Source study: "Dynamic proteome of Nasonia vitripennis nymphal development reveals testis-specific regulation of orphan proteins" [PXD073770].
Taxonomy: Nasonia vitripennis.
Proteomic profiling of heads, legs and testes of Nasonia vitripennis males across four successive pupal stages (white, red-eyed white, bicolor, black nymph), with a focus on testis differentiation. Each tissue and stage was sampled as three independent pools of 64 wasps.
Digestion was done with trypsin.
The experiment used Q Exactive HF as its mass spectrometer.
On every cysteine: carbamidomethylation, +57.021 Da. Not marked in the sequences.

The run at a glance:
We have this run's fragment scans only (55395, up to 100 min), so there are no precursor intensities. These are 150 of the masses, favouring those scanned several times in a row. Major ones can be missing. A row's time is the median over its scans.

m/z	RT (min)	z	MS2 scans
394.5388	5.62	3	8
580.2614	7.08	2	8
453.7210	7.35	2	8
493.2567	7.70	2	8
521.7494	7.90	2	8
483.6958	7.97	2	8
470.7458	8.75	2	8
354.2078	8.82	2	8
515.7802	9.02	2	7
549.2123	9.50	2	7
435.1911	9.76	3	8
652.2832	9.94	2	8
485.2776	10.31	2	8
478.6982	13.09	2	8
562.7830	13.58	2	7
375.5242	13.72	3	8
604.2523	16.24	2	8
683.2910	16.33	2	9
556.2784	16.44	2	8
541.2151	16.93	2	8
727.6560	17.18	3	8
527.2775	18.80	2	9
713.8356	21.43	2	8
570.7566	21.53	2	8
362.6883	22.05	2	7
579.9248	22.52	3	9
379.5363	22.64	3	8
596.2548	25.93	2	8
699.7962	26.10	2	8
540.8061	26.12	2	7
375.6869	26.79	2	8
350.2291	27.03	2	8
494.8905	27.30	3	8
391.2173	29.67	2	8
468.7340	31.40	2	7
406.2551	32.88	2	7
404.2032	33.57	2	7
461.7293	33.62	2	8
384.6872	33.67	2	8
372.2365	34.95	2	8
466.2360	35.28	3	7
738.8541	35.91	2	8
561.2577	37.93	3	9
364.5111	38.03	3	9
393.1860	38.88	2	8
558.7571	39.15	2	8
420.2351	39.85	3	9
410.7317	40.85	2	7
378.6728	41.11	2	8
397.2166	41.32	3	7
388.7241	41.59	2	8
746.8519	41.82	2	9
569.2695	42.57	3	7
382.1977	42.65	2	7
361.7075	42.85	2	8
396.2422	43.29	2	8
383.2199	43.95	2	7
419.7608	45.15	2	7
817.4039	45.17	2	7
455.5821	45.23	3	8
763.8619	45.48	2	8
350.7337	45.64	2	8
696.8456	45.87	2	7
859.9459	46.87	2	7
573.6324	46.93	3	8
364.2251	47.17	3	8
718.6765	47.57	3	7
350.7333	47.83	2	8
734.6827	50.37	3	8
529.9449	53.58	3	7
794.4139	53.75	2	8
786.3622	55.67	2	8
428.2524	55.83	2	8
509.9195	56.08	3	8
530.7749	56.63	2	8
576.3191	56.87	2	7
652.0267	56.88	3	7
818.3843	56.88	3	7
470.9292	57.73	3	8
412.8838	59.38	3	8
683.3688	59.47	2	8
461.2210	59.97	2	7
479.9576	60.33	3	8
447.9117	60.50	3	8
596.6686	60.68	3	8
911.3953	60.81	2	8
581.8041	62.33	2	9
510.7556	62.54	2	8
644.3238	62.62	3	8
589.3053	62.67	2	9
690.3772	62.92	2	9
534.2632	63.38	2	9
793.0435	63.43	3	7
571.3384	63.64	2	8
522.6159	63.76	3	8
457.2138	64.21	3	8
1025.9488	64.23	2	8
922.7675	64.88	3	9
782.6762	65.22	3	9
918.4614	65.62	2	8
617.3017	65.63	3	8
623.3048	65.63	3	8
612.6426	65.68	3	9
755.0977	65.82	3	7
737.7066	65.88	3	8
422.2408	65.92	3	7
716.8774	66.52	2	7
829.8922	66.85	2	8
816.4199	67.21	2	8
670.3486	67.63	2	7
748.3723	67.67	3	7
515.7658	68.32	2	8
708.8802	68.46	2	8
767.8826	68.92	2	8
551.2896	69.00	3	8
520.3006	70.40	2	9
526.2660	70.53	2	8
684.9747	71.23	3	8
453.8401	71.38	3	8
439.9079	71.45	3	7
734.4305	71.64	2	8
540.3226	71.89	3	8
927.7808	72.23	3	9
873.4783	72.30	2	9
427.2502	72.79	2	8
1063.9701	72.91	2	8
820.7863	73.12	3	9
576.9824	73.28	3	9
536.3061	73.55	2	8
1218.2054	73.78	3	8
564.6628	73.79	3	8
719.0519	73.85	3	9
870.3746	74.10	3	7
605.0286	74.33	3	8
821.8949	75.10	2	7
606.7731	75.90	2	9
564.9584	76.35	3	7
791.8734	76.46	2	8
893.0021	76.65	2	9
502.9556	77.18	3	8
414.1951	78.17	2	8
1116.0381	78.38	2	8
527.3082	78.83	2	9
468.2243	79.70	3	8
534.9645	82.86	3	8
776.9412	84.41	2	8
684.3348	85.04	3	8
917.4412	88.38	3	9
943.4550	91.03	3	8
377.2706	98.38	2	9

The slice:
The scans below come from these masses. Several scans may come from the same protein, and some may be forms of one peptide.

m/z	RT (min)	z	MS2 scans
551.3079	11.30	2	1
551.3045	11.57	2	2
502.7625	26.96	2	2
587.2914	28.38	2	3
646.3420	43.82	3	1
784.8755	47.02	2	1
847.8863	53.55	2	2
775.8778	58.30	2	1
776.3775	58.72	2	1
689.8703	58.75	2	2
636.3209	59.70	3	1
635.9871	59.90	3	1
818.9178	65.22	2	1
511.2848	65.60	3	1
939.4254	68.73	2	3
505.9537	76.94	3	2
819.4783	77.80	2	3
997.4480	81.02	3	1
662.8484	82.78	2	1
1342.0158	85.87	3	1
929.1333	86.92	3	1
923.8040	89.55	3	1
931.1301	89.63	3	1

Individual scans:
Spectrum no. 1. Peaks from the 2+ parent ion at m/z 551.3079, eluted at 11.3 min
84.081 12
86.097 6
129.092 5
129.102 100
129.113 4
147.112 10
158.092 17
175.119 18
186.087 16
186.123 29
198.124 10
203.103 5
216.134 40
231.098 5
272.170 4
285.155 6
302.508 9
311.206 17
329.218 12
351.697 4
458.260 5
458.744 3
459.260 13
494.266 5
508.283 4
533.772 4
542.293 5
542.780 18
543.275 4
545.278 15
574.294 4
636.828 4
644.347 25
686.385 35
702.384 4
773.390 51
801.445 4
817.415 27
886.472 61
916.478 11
Ranked matches:
1. SKLEVNQQR [90%]
Protein: Enolase (A0A7M7H5E7)
Labelled peaks: 886.472 y7 | 773.390 y6 | 216.134 b2 | 644.347 y5 | 175.119 y1 | 311.206 b3-H2O | 158.092 y1-NH3 | 545.278 y4 | 329.218 b3 | 84.081 immonium K-NH3 | 198.124 b2-H2O | 86.097 immonium L/I | 542.293 parent-H2O²⁺ | 458.260 b4 | 129.113 immonium R
Another precursor seems to contribute: NAVDKDNGIR/2 at m/z 551.29, with 186.087 b2 | 285.155 b3 | 574.294 y5 | 702.384 y6 | 817.415 y7 | 916.478 y8

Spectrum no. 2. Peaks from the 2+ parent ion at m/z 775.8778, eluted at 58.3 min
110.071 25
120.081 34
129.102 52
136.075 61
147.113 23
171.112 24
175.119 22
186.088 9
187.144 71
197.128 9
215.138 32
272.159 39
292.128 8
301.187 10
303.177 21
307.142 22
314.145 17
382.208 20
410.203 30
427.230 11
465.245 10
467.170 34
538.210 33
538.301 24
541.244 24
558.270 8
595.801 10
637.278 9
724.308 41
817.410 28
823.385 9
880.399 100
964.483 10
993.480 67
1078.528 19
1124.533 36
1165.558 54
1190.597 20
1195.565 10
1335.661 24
Ranked matches:
1. LGANAMLGVSVACCK [99%]
Protein: Enolase (A0A7M7H5E7)
Labelled peaks: 880.399 y8 | 993.480 y9 | 129.102 y1-H2O | 724.308 y6 | 1124.533 y10 | 467.170 y3 | 538.210 y4 | 410.203 b5-NH3 | 541.244 b6-NH3 | 171.112 b2 | 147.113 y1 | 307.142 y2 | 314.145 internal GANA | 427.230 b5 | 1195.565 y11 | 637.278 y5 | 823.385 y7 | 186.088 internal AN | 558.270 b6

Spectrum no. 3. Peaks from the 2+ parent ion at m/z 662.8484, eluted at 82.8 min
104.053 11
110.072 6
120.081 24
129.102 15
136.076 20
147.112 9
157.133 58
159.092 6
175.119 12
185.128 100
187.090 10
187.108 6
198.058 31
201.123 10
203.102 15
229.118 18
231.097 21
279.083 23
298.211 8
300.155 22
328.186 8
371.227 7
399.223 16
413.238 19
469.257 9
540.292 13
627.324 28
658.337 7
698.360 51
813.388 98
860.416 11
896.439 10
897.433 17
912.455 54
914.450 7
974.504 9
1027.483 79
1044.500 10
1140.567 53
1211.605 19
Ranked matches:
1. IALDVDASAFFR [99%]
Protein: Enolase (A0A7M7H5E7)
Labelled peaks: 185.128 b2 | 813.388 y7 | 1027.483 y9 | 157.133 a2 | 912.455 y8 | 1140.567 y10 | 120.081 immonium F | 300.155 internal ALD | 413.238 b4 | 1211.605 y11 | 229.118 internal LD | 399.223 internal ALDV | 540.292 y4 | 175.119 y1 | 201.123 internal LD-CO | 469.257 y3 | 298.211 b3 | 328.186 internal LDV

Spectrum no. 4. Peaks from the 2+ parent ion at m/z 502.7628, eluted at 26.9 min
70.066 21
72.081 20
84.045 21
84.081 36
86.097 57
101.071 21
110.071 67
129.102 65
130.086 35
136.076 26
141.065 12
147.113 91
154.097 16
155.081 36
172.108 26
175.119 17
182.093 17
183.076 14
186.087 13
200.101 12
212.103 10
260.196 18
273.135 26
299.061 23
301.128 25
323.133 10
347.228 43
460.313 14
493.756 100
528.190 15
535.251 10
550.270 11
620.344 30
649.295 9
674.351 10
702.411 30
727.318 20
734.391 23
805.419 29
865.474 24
Ranked matches:
1. QAANCLSIK [99%]
Protein: Enolase (A0A7M7H5E7)
Labelled peaks: 493.756 parent-H2O²⁺ | 147.113 y1 | 129.102 y1-H2O | 86.097 immonium L/I | 347.228 y3 | 84.081 immonium K-NH3 | 130.086 y1-NH3 | 620.344 y5 | 805.419 y7 | 172.108 a2 | 734.391 y6 | 84.045 immonium Q-NH3 | 101.071 a1 | 727.318 b7-H2O | 260.196 y2 | 182.093 b2-H2O | 528.190 b5-NH3 | 460.313 y4 | 183.076 b2-NH3 | 186.087 internal AN | 200.101 b2

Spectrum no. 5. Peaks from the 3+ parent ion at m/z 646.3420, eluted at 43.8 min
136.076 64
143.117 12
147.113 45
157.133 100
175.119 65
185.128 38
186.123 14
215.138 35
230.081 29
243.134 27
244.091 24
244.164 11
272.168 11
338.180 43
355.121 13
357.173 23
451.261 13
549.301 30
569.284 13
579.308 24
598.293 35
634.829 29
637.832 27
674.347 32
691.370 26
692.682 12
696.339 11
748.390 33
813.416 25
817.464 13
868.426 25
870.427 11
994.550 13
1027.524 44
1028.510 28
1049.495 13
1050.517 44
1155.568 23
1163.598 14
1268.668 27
Ranked matches:
1. AIQNEILQSQTLHENAK [90%]
Protein: Peptidase M13 N-terminal domain-containing protein (A0A7M7HAB2)
Labelled peaks: 157.133 a2 | 147.113 y1 | 1027.524 y9 | 185.128 b2 | 598.293 y5 | 634.829 y11²⁺ | 1268.668 y11 | 691.370 y12²⁺ | 868.426 y15-NH3²⁺ | 1155.568 y10 | 569.284 y10-H2O²⁺

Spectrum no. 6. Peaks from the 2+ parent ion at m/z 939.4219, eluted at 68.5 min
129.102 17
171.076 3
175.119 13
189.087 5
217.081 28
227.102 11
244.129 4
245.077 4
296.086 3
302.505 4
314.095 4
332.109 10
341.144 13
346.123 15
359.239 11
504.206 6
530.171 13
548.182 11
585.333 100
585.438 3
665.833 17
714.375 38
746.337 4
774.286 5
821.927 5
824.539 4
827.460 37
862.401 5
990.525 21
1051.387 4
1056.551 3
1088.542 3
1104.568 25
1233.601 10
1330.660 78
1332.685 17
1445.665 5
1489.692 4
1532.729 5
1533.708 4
Ranked matches:
1. TDESDPENYLEPEALR [99%]
Protein: Enolase (A0A7M7H5E7)
Labelled peaks: 585.333 y5 | 1330.660 y11 | 714.375 y6 | 827.460 y7 | 217.081 b2 | 1104.568 y9 | 990.525 y8 | 665.833 y11²⁺ | 346.123 b3 | 341.144 internal PEN | 530.171 b5-H2O | 175.119 y1 | 548.182 b5 | 227.102 internal PE | 359.239 y3 | 1233.601 y10 | 332.109 internal DES | 504.206 internal PENY | 189.087 a2 | 1532.729 y13 | 774.286 b7 | 245.077 internal DE | 314.095 internal DES-H2O | 746.337 internal PENYLE | 1051.387 b9

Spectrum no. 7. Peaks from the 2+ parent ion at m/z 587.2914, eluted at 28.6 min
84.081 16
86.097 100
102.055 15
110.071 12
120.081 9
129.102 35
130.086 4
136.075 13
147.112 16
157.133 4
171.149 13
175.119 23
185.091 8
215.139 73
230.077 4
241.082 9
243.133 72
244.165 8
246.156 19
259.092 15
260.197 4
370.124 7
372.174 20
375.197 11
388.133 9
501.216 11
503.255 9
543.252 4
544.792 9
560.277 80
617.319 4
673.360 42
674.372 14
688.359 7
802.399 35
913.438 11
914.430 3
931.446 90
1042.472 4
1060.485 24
Ranked matches:
1. IEEELGQEAR [99%]
Protein: Enolase (A0A7M7H5E7)
Labelled peaks: 86.097 immonium L/I | 931.446 y8 | 560.277 y5 | 215.139 a2 | 243.133 b2 | 673.360 y6 | 802.399 y7 | 1060.485 y9 | 175.119 y1 | 372.174 b3 | 246.156 y2 | 259.092 internal EE | 102.055 immonium E | 913.438 y8-H2O | 375.197 y3 | 501.216 b4 | 503.255 y4 | 241.082 internal EE-H2O | 388.133 internal EEE | 370.124 internal EEE-H2O | 1042.472 y9-H2O | 543.252 y5-NH3

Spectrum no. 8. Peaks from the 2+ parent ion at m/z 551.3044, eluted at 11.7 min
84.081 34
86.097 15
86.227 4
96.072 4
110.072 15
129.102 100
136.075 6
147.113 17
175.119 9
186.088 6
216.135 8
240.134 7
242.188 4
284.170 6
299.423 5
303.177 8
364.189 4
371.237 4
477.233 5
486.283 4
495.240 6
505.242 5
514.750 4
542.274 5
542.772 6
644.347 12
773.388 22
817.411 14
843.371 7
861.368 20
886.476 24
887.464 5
The same precursor as scan 1 and at about the same time. Shared peaks include scan 1's b2, y1, y5, y6 and y7.
Ranked matches:
1. SKLEVNQQR [99%]
Protein: Enolase (A0A7M7H5E7)
Labelled peaks: 84.081 immonium K-NH3 | 886.476 y7 | 773.388 y6 | 86.097 immonium L/I | 644.347 y5 | 175.119 y1 | 216.135 b2 | 303.177 y2

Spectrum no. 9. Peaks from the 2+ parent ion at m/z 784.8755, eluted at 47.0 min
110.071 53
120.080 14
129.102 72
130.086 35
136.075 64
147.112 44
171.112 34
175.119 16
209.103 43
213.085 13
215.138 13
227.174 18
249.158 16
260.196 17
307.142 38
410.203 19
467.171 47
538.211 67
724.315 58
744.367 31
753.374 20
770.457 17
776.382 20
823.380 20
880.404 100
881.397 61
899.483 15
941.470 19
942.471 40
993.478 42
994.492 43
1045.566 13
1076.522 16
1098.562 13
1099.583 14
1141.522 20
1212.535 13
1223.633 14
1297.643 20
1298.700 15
Ranked matches:
1. LGANAM[+15.9949]LGVSVACCK isolated at M+2 [95%]
2. LGAN[+0.9840]AM[+15.9949]LGVSVACCK isolated at M+1 [5%]
The extra dalton could be deamidation or an isotope peak.
Protein: Enolase (A0A7M7H5E7)
Labelled peaks, taking the likeliest candidate: 880.404 y8 | 129.102 y1-H2O | 538.211 y4 | 724.315 y6 | 467.171 y3 | 147.112 y1 | 993.478 y9 | 307.142 y2 | 130.086 y1-NH3 | 171.112 b2 | 744.367 b8 | 823.380 y7 | 410.203 b5-NH3 | 1076.522 y10-CH4SO

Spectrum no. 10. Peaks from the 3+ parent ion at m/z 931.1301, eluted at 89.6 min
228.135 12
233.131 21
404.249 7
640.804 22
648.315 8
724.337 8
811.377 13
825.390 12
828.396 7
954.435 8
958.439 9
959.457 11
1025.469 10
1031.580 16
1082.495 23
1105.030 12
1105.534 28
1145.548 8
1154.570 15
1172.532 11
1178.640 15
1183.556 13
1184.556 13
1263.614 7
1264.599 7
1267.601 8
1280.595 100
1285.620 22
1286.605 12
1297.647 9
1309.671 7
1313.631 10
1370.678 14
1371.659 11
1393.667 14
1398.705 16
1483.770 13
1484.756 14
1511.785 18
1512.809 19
Ranked matches:
1. AAGNGLVYQEFLILPTGAETFAEAMR with a sodium ion in place of a proton (+21.982 Da) (unlocalised) [90%]
Protein: Enolase (A0A7M7H5E7)
Labelled peaks: 1280.595 y12 | 1105.534 y19²⁺ iso1 | 1082.495 y10 | 1285.620 b12 | 640.804 y12²⁺ | 1511.785 b14 | 1398.705 b13 | 1154.570 y20²⁺ | 1393.667 y13 | 1184.556 y11 iso1 | 1183.556 y11 | 1105.030 y19²⁺ | 825.390 y7 | 1172.532 b11 | 959.457 y17²⁺ | 1025.469 b10 | 1145.548 y20-H2O²⁺ | 954.435 y8 | 724.337 y6 | 1267.601 b12-H2O

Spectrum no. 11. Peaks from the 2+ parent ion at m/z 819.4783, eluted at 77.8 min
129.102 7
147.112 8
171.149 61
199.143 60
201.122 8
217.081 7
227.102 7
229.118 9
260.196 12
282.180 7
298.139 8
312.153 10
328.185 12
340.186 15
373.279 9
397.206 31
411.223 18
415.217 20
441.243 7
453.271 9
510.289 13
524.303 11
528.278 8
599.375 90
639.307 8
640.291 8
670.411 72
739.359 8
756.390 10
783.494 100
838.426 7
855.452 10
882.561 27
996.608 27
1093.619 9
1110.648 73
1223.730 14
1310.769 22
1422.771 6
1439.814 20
Ranked matches:
1. VVESINNVIAPEILK [99%]
Protein: Enolase (A0A7M7H5E7)
Labelled peaks: 783.494 y7 | 599.375 y5 | 1110.648 y10 | 670.411 y6 | 171.149 a2 | 199.143 b2 | 397.206 b4-H2O | 882.561 y8 | 996.608 y9 | 1310.769 y12 | 1439.814 y13 | 415.217 b4 | 411.223 internal IAPE | 340.186 internal PEI | 1223.730 y11 | 510.289 b5-H2O | 260.196 y2 | 328.185 b3 | 855.452 b8 | 756.390 b7 | 373.279 y3 | 453.271 internal PEIL | 1093.619 y10-NH3 | 229.118 internal VE | 201.122 internal SI | 739.359 b7-NH3 | 298.139 internal APE | 147.112 y1 | 227.102 internal PE | 282.180 internal IAP | 441.243 internal INNV | 217.081 internal ES | 129.102 y1-H2O | 838.426 b8-NH3 | 1422.771 y13-NH3

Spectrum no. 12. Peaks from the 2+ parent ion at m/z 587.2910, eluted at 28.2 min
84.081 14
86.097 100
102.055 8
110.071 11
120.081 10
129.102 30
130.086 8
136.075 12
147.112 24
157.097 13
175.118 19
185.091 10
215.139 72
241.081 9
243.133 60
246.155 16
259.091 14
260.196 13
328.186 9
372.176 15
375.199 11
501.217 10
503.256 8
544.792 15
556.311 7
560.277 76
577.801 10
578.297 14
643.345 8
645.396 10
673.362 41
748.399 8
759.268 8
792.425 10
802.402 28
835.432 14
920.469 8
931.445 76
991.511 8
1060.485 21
Same precursor as scan 7 and at about the same time. The peaks in common include scan 7's y2, y3, y4, y5, y6, y7, y8 and y9.
Ranked matches:
1. IEEELGQEAR [99%]
Protein: Enolase (A0A7M7H5E7)
Labelled peaks: 86.097 immonium L/I | 560.277 y5 | 931.445 y8 | 215.139 a2 | 243.133 b2 | 673.362 y6 | 802.402 y7 | 1060.485 y9 | 175.118 y1 | 246.155 y2 | 372.176 b3 | 259.091 internal EE | 375.199 y3 | 501.217 b4 | 241.081 internal EE-H2O | 503.256 y4 | 102.055 immonium E

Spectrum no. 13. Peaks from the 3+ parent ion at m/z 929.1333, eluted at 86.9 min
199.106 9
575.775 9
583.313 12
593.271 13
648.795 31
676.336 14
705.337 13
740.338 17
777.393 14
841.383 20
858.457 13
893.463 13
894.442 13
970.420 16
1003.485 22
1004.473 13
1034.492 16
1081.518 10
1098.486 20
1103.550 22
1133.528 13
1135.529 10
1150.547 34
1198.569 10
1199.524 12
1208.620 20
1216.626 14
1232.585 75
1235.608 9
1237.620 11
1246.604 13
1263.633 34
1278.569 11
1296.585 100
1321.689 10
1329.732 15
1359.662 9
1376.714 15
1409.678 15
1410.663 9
Ranked matches:
1. AAGNGLVYQEFLILPTGAETFAEAM[+15.9949]R [90%]
Protein: Enolase (A0A7M7H5E7)
Labelled peaks: 1296.585 y12 | 1232.585 y12-CH4SO | 1263.633 b12 | 1150.547 b11 | 648.795 y12²⁺ | 1003.485 b10 | 841.383 y7 | 1098.486 y10 | 740.338 y6 | 1034.492 y10-CH4SO | 970.420 y8 | 1376.714 b13 | 1409.678 y13 | 676.336 y6-CH4SO | 593.271 y5 | 705.337 y13²⁺ | 1133.528 b11-NH3 | 1246.604 b12-NH3 | 1199.524 y11 | 583.313 b7 | 1278.569 y12-H2O | 1135.529 y11-CH4SO | 199.106 internal PT

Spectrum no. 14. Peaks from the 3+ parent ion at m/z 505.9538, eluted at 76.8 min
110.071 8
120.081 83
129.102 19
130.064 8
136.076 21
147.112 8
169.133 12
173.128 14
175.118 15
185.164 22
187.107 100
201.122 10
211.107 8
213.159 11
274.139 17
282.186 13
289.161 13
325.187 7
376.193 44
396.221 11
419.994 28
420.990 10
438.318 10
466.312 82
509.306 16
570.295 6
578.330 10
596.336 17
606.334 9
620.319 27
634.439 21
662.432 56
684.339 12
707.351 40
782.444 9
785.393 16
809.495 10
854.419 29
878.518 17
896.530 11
Ranked matches:
1. RLPVPVFSLMSGGR [99%]
Protein: Enolase (A0A7M7H5E7)
Labelled peaks: 120.081 immonium F | 466.312 b4 | 662.432 b6 | 376.193 y4 | 707.351 y7 | 854.419 y8 | 620.319 y6 | 634.439 a6 | 878.518 b8-H2O | 175.118 y1 | 173.128 internal SL-CO | 282.186 b5²⁺ | 289.161 y3 | 896.530 b8 | 201.122 internal SL | 809.495 b7 | 438.318 a4

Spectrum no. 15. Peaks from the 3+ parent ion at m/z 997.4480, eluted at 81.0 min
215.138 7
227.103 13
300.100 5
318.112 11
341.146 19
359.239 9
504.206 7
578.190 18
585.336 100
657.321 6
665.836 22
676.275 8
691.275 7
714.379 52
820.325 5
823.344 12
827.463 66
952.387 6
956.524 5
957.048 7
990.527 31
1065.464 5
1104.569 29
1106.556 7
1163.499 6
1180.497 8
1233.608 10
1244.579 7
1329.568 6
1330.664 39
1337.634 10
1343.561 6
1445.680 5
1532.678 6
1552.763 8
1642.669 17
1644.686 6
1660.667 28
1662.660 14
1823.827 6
Compared with scan 6, the neutral mass is about 1112.49 Da heavier. The peaks in common include scan 6's y5, y6, y7, y8, y9, y10, y11 and y11²⁺. Moved by the same mass: that scan's b2 to 1329.568 (b11 here), b5 to 1660.667 (b14 here).
Ranked matches:
1. EGMYDLEFKTDESDPENYLEPEALR [90%]
Protein: Enolase (A0A7M7H5E7)
Labelled peaks: 585.336 y5 | 827.463 y7 | 714.379 y6 | 1330.664 y11 | 990.527 y8 | 1104.569 y9 | 1660.667 b14 | 665.836 y11²⁺ | 341.146 internal PEN | 578.190 b5-H2O | 1642.669 b14-H2O | 227.103 internal PE | 318.112 b3 | 1233.608 y10 | 359.239 y3 | 504.206 internal PENY | 691.275 b6-H2O | 657.321 y11-NH3²⁺ | 1329.568 b11 | 1343.561 b23-NH3²⁺ | 300.100 b3-H2O | 1445.680 y12 | 820.325 b7-H2O

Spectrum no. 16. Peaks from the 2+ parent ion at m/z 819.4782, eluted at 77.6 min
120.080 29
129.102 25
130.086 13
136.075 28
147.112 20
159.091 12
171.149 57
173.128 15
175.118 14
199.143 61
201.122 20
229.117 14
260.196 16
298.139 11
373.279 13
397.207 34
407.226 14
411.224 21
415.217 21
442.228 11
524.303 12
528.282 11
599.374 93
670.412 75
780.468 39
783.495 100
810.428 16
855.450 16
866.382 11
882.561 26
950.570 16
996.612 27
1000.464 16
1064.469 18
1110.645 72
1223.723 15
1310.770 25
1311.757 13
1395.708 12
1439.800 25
Same precursor as scan 11 and at about the same time. Recurring here: scan 11's y6, y7, y8, y9, y10, y11, y12 and y13.
Ranked matches:
1. VVESINNVIAPEILK [99%]
Protein: Enolase (A0A7M7H5E7)
Labelled peaks: 783.495 y7 | 599.374 y5 | 670.412 y6 | 1110.645 y10 | 199.143 b2 | 171.149 a2 | 397.207 b4-H2O | 996.612 y9 | 882.561 y8 | 129.102 y1-H2O | 1310.770 y12 | 1439.800 y13 | 415.217 b4 | 411.224 internal IAPE | 201.122 internal SI | 147.112 y1 | 855.450 b8 | 260.196 y2 | 1223.723 y11 | 173.128 internal SI-CO | 229.117 internal VE | 373.279 y3 | 130.086 y1-NH3 | 298.139 internal APE

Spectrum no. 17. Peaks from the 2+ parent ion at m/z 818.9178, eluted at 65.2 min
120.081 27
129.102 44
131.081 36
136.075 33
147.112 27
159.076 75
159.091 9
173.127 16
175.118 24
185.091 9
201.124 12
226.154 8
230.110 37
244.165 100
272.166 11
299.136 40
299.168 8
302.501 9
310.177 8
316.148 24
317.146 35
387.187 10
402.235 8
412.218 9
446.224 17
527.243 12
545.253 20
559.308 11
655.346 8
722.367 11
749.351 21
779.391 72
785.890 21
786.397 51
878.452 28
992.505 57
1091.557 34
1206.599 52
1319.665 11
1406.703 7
Ranked matches: not identified
Seems to contain ions of: SAASLDVNVGYLSDPK/2 at m/z 818.42, with 147.112 y1 | 159.076 b2 | 244.165 y2 | 317.146 b4 | 446.224 y4 | 545.253 b6 | 559.308 y5 | 722.367 y6 | 779.391 y7 | 992.505 y9 | 1206.599 y11

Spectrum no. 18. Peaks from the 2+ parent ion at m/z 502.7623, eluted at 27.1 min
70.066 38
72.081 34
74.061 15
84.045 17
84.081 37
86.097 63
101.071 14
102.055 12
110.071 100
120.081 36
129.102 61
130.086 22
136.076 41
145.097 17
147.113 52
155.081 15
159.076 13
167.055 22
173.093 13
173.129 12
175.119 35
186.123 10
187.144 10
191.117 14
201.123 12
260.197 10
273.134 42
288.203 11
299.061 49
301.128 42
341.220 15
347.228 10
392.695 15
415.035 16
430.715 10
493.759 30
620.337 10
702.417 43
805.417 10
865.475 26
The same precursor as scan 4 and at about the same time. Shared peaks include that scan's y1, y2, y3, y5 and y7.
Ranked matches:
1. QAANCLSIK [99%]
Protein: Enolase (A0A7M7H5E7)
Labelled peaks: 86.097 immonium L/I | 129.102 y1-H2O | 147.113 y1 | 84.081 immonium K-NH3 | 493.759 parent-H2O²⁺ | 130.086 y1-NH3 | 84.045 immonium Q-NH3 | 101.071 a1 | 347.228 y3 | 805.417 y7 | 620.337 y5 | 260.197 y2

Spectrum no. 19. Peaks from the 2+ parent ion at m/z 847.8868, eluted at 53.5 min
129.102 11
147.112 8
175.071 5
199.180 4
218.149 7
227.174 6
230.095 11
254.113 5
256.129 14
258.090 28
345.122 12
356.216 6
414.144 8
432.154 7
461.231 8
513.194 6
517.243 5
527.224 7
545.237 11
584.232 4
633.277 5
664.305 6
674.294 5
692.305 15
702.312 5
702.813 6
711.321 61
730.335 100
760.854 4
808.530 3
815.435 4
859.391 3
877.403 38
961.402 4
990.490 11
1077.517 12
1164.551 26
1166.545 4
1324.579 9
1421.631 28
Ranked matches:
1. SSVPCSSLFPGDNEAK [99%]
Protein: Enolase (A0A7M7H5E7)
Labelled peaks: 730.335 y7 | 711.321 y13²⁺ | 877.403 y8 | 1421.631 y13 | 258.090 internal PC | 1164.551 y11 | 692.305 internal PCSSLF | 256.129 b3-H2O | 1077.517 y10 | 345.122 internal PCS | 129.102 y1-H2O | 230.095 internal PC-CO | 990.490 y9 | 545.237 internal PCSSL | 1324.579 y12 | 461.231 y4 | 147.112 y1 | 432.154 internal PCSS | 218.149 y2 | 702.813 y13-NH3²⁺ | 513.194 internal PGDNE | 633.277 y6 | 702.312 y13-H2O²⁺ | 175.071 b2 | 760.854 y14²⁺ | 584.232 internal PGDNEA | 859.391 y8-H2O

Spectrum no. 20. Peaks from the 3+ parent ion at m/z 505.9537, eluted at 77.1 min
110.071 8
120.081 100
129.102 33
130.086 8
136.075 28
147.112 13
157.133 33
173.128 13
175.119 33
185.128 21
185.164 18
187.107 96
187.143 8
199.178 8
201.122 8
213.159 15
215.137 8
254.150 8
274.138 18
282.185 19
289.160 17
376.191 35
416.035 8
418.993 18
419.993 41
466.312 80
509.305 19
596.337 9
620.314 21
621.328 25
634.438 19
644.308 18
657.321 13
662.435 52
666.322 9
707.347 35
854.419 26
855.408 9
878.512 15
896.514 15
Same precursor as scan 14 and at about the same time. Recurring here: that scan's b5²⁺, b6, y1, y3, y4, y6, y7 and y8.
Ranked matches:
1. RLPVPVFSLMSGGR [99%]
Protein: Enolase (A0A7M7H5E7)
Labelled peaks: 120.081 immonium F | 466.312 b4 | 662.435 b6 | 707.347 y7 | 376.191 y4 | 175.119 y1 | 854.419 y8 | 620.314 y6 | 634.438 a6 | 282.185 b5²⁺ | 289.160 y3 | 878.512 b8-H2O | 173.128 internal SL-CO | 201.122 internal SL

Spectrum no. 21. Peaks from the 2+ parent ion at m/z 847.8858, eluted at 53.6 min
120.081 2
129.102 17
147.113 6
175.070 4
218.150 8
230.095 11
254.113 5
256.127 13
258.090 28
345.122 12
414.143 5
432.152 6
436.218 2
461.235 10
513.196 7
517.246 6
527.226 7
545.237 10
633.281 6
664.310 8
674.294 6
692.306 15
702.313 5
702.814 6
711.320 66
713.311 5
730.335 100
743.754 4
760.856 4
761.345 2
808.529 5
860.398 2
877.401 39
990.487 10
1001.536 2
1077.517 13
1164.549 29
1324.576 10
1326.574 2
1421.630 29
The same precursor as scan 19 and at about the same time. Shared peaks include scan 19's y8, y9, y10, y11, y12, y13, y13²⁺ and y14²⁺.
Ranked matches:
1. SSVPCSSLFPGDNEAK [99%]
Protein: Enolase (A0A7M7H5E7)
Labelled peaks: 730.335 y7 | 711.320 y13²⁺ | 877.401 y8 | 1421.630 y13 | 1164.549 y11 | 258.090 internal PC | 129.102 y1-H2O | 692.306 internal PCSSLF | 1077.517 y10 | 256.127 b3-H2O | 345.122 internal PCS | 230.095 internal PC-CO | 990.487 y9 | 461.235 y4 | 1324.576 y12 | 545.237 internal PCSSL | 218.150 y2 | 513.196 internal PGDNE | 633.281 y6 | 702.814 y13-H2O²⁺ iso1 | 147.113 y1 | 432.152 internal PCSS | 702.313 y13-H2O²⁺ | 713.311 y7-NH3 | 760.856 y14²⁺ | 175.070 b2 | 120.081 immonium F

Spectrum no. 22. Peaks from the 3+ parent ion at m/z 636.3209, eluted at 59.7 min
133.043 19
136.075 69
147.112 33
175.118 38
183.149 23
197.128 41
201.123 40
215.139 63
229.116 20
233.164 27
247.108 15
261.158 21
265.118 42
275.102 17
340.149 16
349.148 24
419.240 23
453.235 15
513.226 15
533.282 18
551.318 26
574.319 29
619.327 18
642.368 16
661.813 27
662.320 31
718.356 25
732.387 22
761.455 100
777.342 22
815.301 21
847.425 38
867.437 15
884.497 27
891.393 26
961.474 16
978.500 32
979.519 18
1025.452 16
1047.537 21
Ranked matches:
1. EIDLLM[+15.9949]QSLDGTPDKSK isolated at M+1 [90%]
Protein: Enolase (A0A7M7H5E7)
Labelled peaks: 215.139 a2 | 147.112 y1 | 662.320 y12²⁺ iso1 | 574.319 y5 | 661.813 y12²⁺ | 718.356 y13²⁺ | 732.387 y7 | 1047.537 y10 | 340.149 b3-H2O | 453.235 b4-H2O

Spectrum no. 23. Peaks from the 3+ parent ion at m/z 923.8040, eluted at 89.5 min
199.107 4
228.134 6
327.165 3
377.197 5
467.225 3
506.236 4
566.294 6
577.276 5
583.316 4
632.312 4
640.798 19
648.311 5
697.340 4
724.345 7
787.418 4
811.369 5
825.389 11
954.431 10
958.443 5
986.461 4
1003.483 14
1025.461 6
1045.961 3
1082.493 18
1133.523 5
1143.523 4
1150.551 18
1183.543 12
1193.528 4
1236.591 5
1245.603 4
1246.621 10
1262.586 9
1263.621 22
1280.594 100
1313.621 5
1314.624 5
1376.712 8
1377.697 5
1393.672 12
Compared with scan 13, this peptide measures about 15.99 Da lighter. Shared peaks include that scan's b7, b10, b11, b12 and b13. Moved by the same mass: scan 13's y5 to 577.276, y6 to 724.345, y7 to 825.389, y8 to 954.431, y10 to 1082.493.
Ranked matches:
1. AAGNGLVYQEFLILPTGAETFAEAMR [99%]
Protein: Enolase (A0A7M7H5E7)
Labelled peaks: 1280.594 y12 | 1263.621 b12 | 640.798 y12²⁺ | 1150.551 b11 | 1082.493 y10 | 1003.483 b10 | 1183.543 y11 | 1393.672 y13 | 825.389 y7 | 1246.621 b12-NH3 | 954.431 y8 | 1262.586 y12-H2O | 1376.712 b13 | 724.345 y6 | 1025.461 y9 | 566.294 b7-NH3 | 577.276 y5 | 1133.523 b11-NH3 | 377.197 y3 | 199.107 internal PT | 1245.603 b12-H2O | 583.316 b7 | 506.236 y4 | 697.340 y13²⁺ | 986.461 b10-NH3 | 327.165 internal PTGA | 467.225 b6-NH3

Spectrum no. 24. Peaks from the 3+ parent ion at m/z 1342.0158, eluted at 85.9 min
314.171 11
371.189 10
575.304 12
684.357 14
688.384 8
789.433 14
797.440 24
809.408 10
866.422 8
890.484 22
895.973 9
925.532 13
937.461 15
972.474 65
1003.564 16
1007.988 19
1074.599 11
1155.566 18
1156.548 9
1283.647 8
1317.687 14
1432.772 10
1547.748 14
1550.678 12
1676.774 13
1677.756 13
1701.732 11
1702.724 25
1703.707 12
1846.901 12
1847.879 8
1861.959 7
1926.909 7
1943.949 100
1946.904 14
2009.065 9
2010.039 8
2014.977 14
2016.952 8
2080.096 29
Ranked matches:
1. LAELQELKPPLTVADDGAFAPGLEDDNEALTTLDEAIK isolated at M+1 [90%]
Protein: Enolase (A0A7M7H5E7)
Labelled peaks: 1943.949 y18 | 972.474 y18²⁺ | 2080.096 b20 | 797.440 b7 | 890.484 y8 | 1007.988 y19²⁺ | 1003.564 y9 | 2014.977 y19 | 1317.687 y12 | 789.433 y7 | 1547.748 y14 | 684.357 b6 | 925.532 b8 | 1676.774 y15 | 575.304 y5 | 1846.901 y17 | 1074.599 y10 | 314.171 b3 | 371.189 internal ELQ | 2009.065 b19 | 895.973 b17²⁺ | 688.384 y6 | 1926.909 y18-NH3 | 1861.959 b18

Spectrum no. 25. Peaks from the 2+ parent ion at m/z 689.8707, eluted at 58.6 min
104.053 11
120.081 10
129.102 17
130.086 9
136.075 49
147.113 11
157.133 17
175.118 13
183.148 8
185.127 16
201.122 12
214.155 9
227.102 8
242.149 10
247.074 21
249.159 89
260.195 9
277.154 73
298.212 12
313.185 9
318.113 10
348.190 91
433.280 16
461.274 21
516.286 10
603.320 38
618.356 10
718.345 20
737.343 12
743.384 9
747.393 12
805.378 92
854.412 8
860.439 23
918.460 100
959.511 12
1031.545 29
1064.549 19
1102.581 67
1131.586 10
Ranked matches:
1. YIAILSDSGANVR [99%]
Protein: Enolase (A0A7M7H5E7)
Labelled peaks: 918.460 y9 | 805.378 y8 | 348.190 b3 | 249.159 a2 | 277.154 b2 | 1102.581 y11 | 136.075 immonium Y | 603.320 y6 | 1031.545 y10 | 461.274 b4 | 718.345 y7 | 157.133 internal IA-CO | 433.280 a4 | 185.127 internal IA | 175.118 y1 | 298.212 internal IAI | 201.122 internal LS | 516.286 y5

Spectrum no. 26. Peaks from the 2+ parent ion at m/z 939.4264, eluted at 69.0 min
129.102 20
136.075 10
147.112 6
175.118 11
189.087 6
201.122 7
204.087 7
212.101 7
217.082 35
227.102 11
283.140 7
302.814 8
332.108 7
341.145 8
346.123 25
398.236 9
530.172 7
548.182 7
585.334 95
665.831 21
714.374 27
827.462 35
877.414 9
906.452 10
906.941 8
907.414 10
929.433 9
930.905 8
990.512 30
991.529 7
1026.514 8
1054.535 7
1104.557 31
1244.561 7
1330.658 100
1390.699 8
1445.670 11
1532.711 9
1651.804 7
Same precursor as scan 6 and at about the same time. Recurring here: scan 6's y5, y6, y7, y8, y9, y11, y11²⁺ and y13.
Ranked matches:
1. TDESDPENYLEPEALR [99%]
Protein: Enolase (A0A7M7H5E7)
Labelled peaks: 1330.658 y11 | 585.334 y5 | 217.082 b2 | 827.462 y7 | 1104.557 y9 | 990.512 y8 | 714.374 y6 | 346.123 b3 | 665.831 y11²⁺ | 1445.670 y12 | 175.118 y1 | 227.102 internal PE | 136.075 immonium Y | 1532.711 y13 | 341.145 internal PEN | 930.905 parent-NH3²⁺ | 548.182 b5 | 332.108 internal DES | 530.172 b5-H2O | 189.087 a2

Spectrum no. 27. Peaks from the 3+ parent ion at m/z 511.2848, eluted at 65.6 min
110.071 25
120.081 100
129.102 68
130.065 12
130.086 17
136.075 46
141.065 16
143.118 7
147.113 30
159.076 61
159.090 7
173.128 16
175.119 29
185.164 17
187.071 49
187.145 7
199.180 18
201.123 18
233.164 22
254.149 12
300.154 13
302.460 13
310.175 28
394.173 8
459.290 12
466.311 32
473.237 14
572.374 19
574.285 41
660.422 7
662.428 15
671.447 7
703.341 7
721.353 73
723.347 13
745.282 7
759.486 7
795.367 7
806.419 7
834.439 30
Against scan 14, the neutral mass is about 15.99 Da heavier. Shared peaks include scan 14's b4, b6 and y1. Shifted by that mass: that scan's y7 to 723.347.
Ranked matches:
1. RLPVPVFSLM[+15.9949]SGGR [90%]
Protein: Enolase (A0A7M7H5E7)
Labelled peaks: 120.081 immonium F | 466.311 b4 | 175.119 y1 | 662.428 b6 | 723.347 y7 | 806.419 y8-CH4SO
Another precursor seems to contribute: DALFTYYK/2 at m/z 510.76, with 147.113 y1 | 187.071 b2 | 300.154 b3 | 310.175 y2 | 473.237 y3 | 574.285 y4 | 721.353 y5 | 834.439 y6

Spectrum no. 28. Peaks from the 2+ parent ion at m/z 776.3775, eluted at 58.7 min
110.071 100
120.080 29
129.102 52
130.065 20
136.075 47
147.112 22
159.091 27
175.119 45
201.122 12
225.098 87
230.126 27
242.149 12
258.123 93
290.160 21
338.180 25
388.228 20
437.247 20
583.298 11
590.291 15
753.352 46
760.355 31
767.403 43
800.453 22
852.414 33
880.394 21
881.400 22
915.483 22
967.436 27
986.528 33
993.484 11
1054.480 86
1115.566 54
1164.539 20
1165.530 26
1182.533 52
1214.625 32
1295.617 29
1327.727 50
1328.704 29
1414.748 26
Ranked matches:
1. LGANAMLGVSVACCK isolated at M+1 [60%]
Protein: Enolase (A0A7M7H5E7), if the peptide is right
Labelled peaks: 129.102 y1-H2O | 338.180 b4-H2O | 147.112 y1 | 881.400 y8 iso1 | 880.394 y8 | 242.149 b3 | 993.484 y9

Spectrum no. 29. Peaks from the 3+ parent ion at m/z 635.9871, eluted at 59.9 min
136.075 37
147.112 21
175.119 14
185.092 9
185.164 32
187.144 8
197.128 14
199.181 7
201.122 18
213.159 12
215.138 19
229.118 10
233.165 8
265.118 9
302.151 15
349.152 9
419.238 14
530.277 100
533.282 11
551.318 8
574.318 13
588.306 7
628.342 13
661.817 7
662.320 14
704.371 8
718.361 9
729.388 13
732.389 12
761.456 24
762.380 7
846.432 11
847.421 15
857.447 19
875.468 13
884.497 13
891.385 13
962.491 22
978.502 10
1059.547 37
Ranked matches:
1. EIDLLM[+15.9949]QSLDGTPDKSK [90%]
Protein: Enolase (A0A7M7H5E7)
Labelled peaks: 1059.547 b9 | 147.112 y1 | 215.138 a2 | 847.421 y8 | 574.318 y5 | 732.389 y7 | 718.361 y13²⁺ | 661.817 y12²⁺ | 588.306 y11²⁺

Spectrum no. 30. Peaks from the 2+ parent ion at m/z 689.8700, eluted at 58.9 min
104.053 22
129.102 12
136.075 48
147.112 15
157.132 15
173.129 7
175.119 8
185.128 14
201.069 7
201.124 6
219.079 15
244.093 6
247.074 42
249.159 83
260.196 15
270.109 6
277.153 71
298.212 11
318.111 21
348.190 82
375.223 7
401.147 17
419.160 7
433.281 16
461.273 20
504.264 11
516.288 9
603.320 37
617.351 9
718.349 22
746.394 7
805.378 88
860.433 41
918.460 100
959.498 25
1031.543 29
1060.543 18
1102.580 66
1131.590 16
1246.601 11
The same precursor as scan 25 and at about the same time. Recurring here: scan 25's y1, y5, y6, y7, y8, y9, y10 and y11.
Ranked matches:
1. YIAILSDSGANVR [99%]
Protein: Enolase (A0A7M7H5E7)
Labelled peaks: 918.460 y9 | 805.378 y8 | 249.159 a2 | 348.190 b3 | 277.153 b2 | 1102.580 y11 | 136.075 immonium Y | 603.320 y6 | 1031.543 y10 | 718.349 y7 | 461.273 b4 | 433.281 a4 | 157.132 internal IA-CO | 185.128 internal IA | 298.212 internal IAI | 516.288 y5 | 175.119 y1 | 173.129 internal LS-CO | 201.124 internal LS

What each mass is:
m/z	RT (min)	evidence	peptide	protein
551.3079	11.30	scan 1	SKLEVNQQR	Enolase (A0A7M7H5E7)
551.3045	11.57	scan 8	SKLEVNQQR	Enolase (A0A7M7H5E7)
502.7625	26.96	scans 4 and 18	QAANCLSIK	Enolase (A0A7M7H5E7)
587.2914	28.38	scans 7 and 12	IEEELGQEAR	Enolase (A0A7M7H5E7)
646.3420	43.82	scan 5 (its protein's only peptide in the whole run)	AIQNEILQSQTLHENAK	Peptidase M13 N-terminal domain-containing protein (A0A7M7HAB2) (rests on one peptide)
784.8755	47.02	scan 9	LGANAM[+15.9949]LGVSVACCK isolated at M+2	Enolase (A0A7M7H5E7)
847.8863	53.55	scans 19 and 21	SSVPCSSLFPGDNEAK	Enolase (A0A7M7H5E7)
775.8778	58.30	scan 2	LGANAMLGVSVACCK	Enolase (A0A7M7H5E7)
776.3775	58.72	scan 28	LGANAMLGVSVACCK isolated at M+1 (uncertain)	Enolase (A0A7M7H5E7), if the peptide is right
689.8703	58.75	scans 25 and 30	YIAILSDSGANVR	Enolase (A0A7M7H5E7)
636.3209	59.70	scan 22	EIDLLM[+15.9949]QSLDGTPDKSK isolated at M+1	Enolase (A0A7M7H5E7)
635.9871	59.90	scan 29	EIDLLM[+15.9949]QSLDGTPDKSK	Enolase (A0A7M7H5E7)
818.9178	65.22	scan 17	unknown	-
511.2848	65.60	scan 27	RLPVPVFSLM[+15.9949]SGGR	Enolase (A0A7M7H5E7)
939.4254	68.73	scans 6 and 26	TDESDPENYLEPEALR	Enolase (A0A7M7H5E7)
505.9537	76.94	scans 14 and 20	RLPVPVFSLMSGGR	Enolase (A0A7M7H5E7)
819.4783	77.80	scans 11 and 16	VVESINNVIAPEILK	Enolase (A0A7M7H5E7)
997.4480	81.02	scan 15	EGMYDLEFKTDESDPENYLEPEALR	Enolase (A0A7M7H5E7)
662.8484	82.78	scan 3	IALDVDASAFFR	Enolase (A0A7M7H5E7)
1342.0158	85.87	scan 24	LAELQELKPPLTVADDGAFAPGLEDDNEALTTLDEAIK isolated at M+1	Enolase (A0A7M7H5E7)
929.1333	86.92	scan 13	AAGNGLVYQEFLILPTGAETFAEAM[+15.9949]R	Enolase (A0A7M7H5E7)
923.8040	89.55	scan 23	AAGNGLVYQEFLILPTGAETFAEAMR	Enolase (A0A7M7H5E7)
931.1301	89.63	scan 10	AAGNGLVYQEFLILPTGAETFAEAMR and a sodium ion in place of a proton (+21.982 Da), position not fixed by the fragments	Enolase (A0A7M7H5E7)

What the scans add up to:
- Scans 1, 2, 3, 4, 6, 7, 8, 9, 10, 11, 12, 13, 14, 15, 16, 18, 19, 20, 21, 22, 23, 24, 25, 26, 27, 29 and 30: 14 peptides of Enolase (A0A7M7H5E7). These scans cover residues 33-48, 66-121, 134-186, 199-236, 246-282, 342-350 and 420-429 of its 441 residues. Scan 28 may belong here too.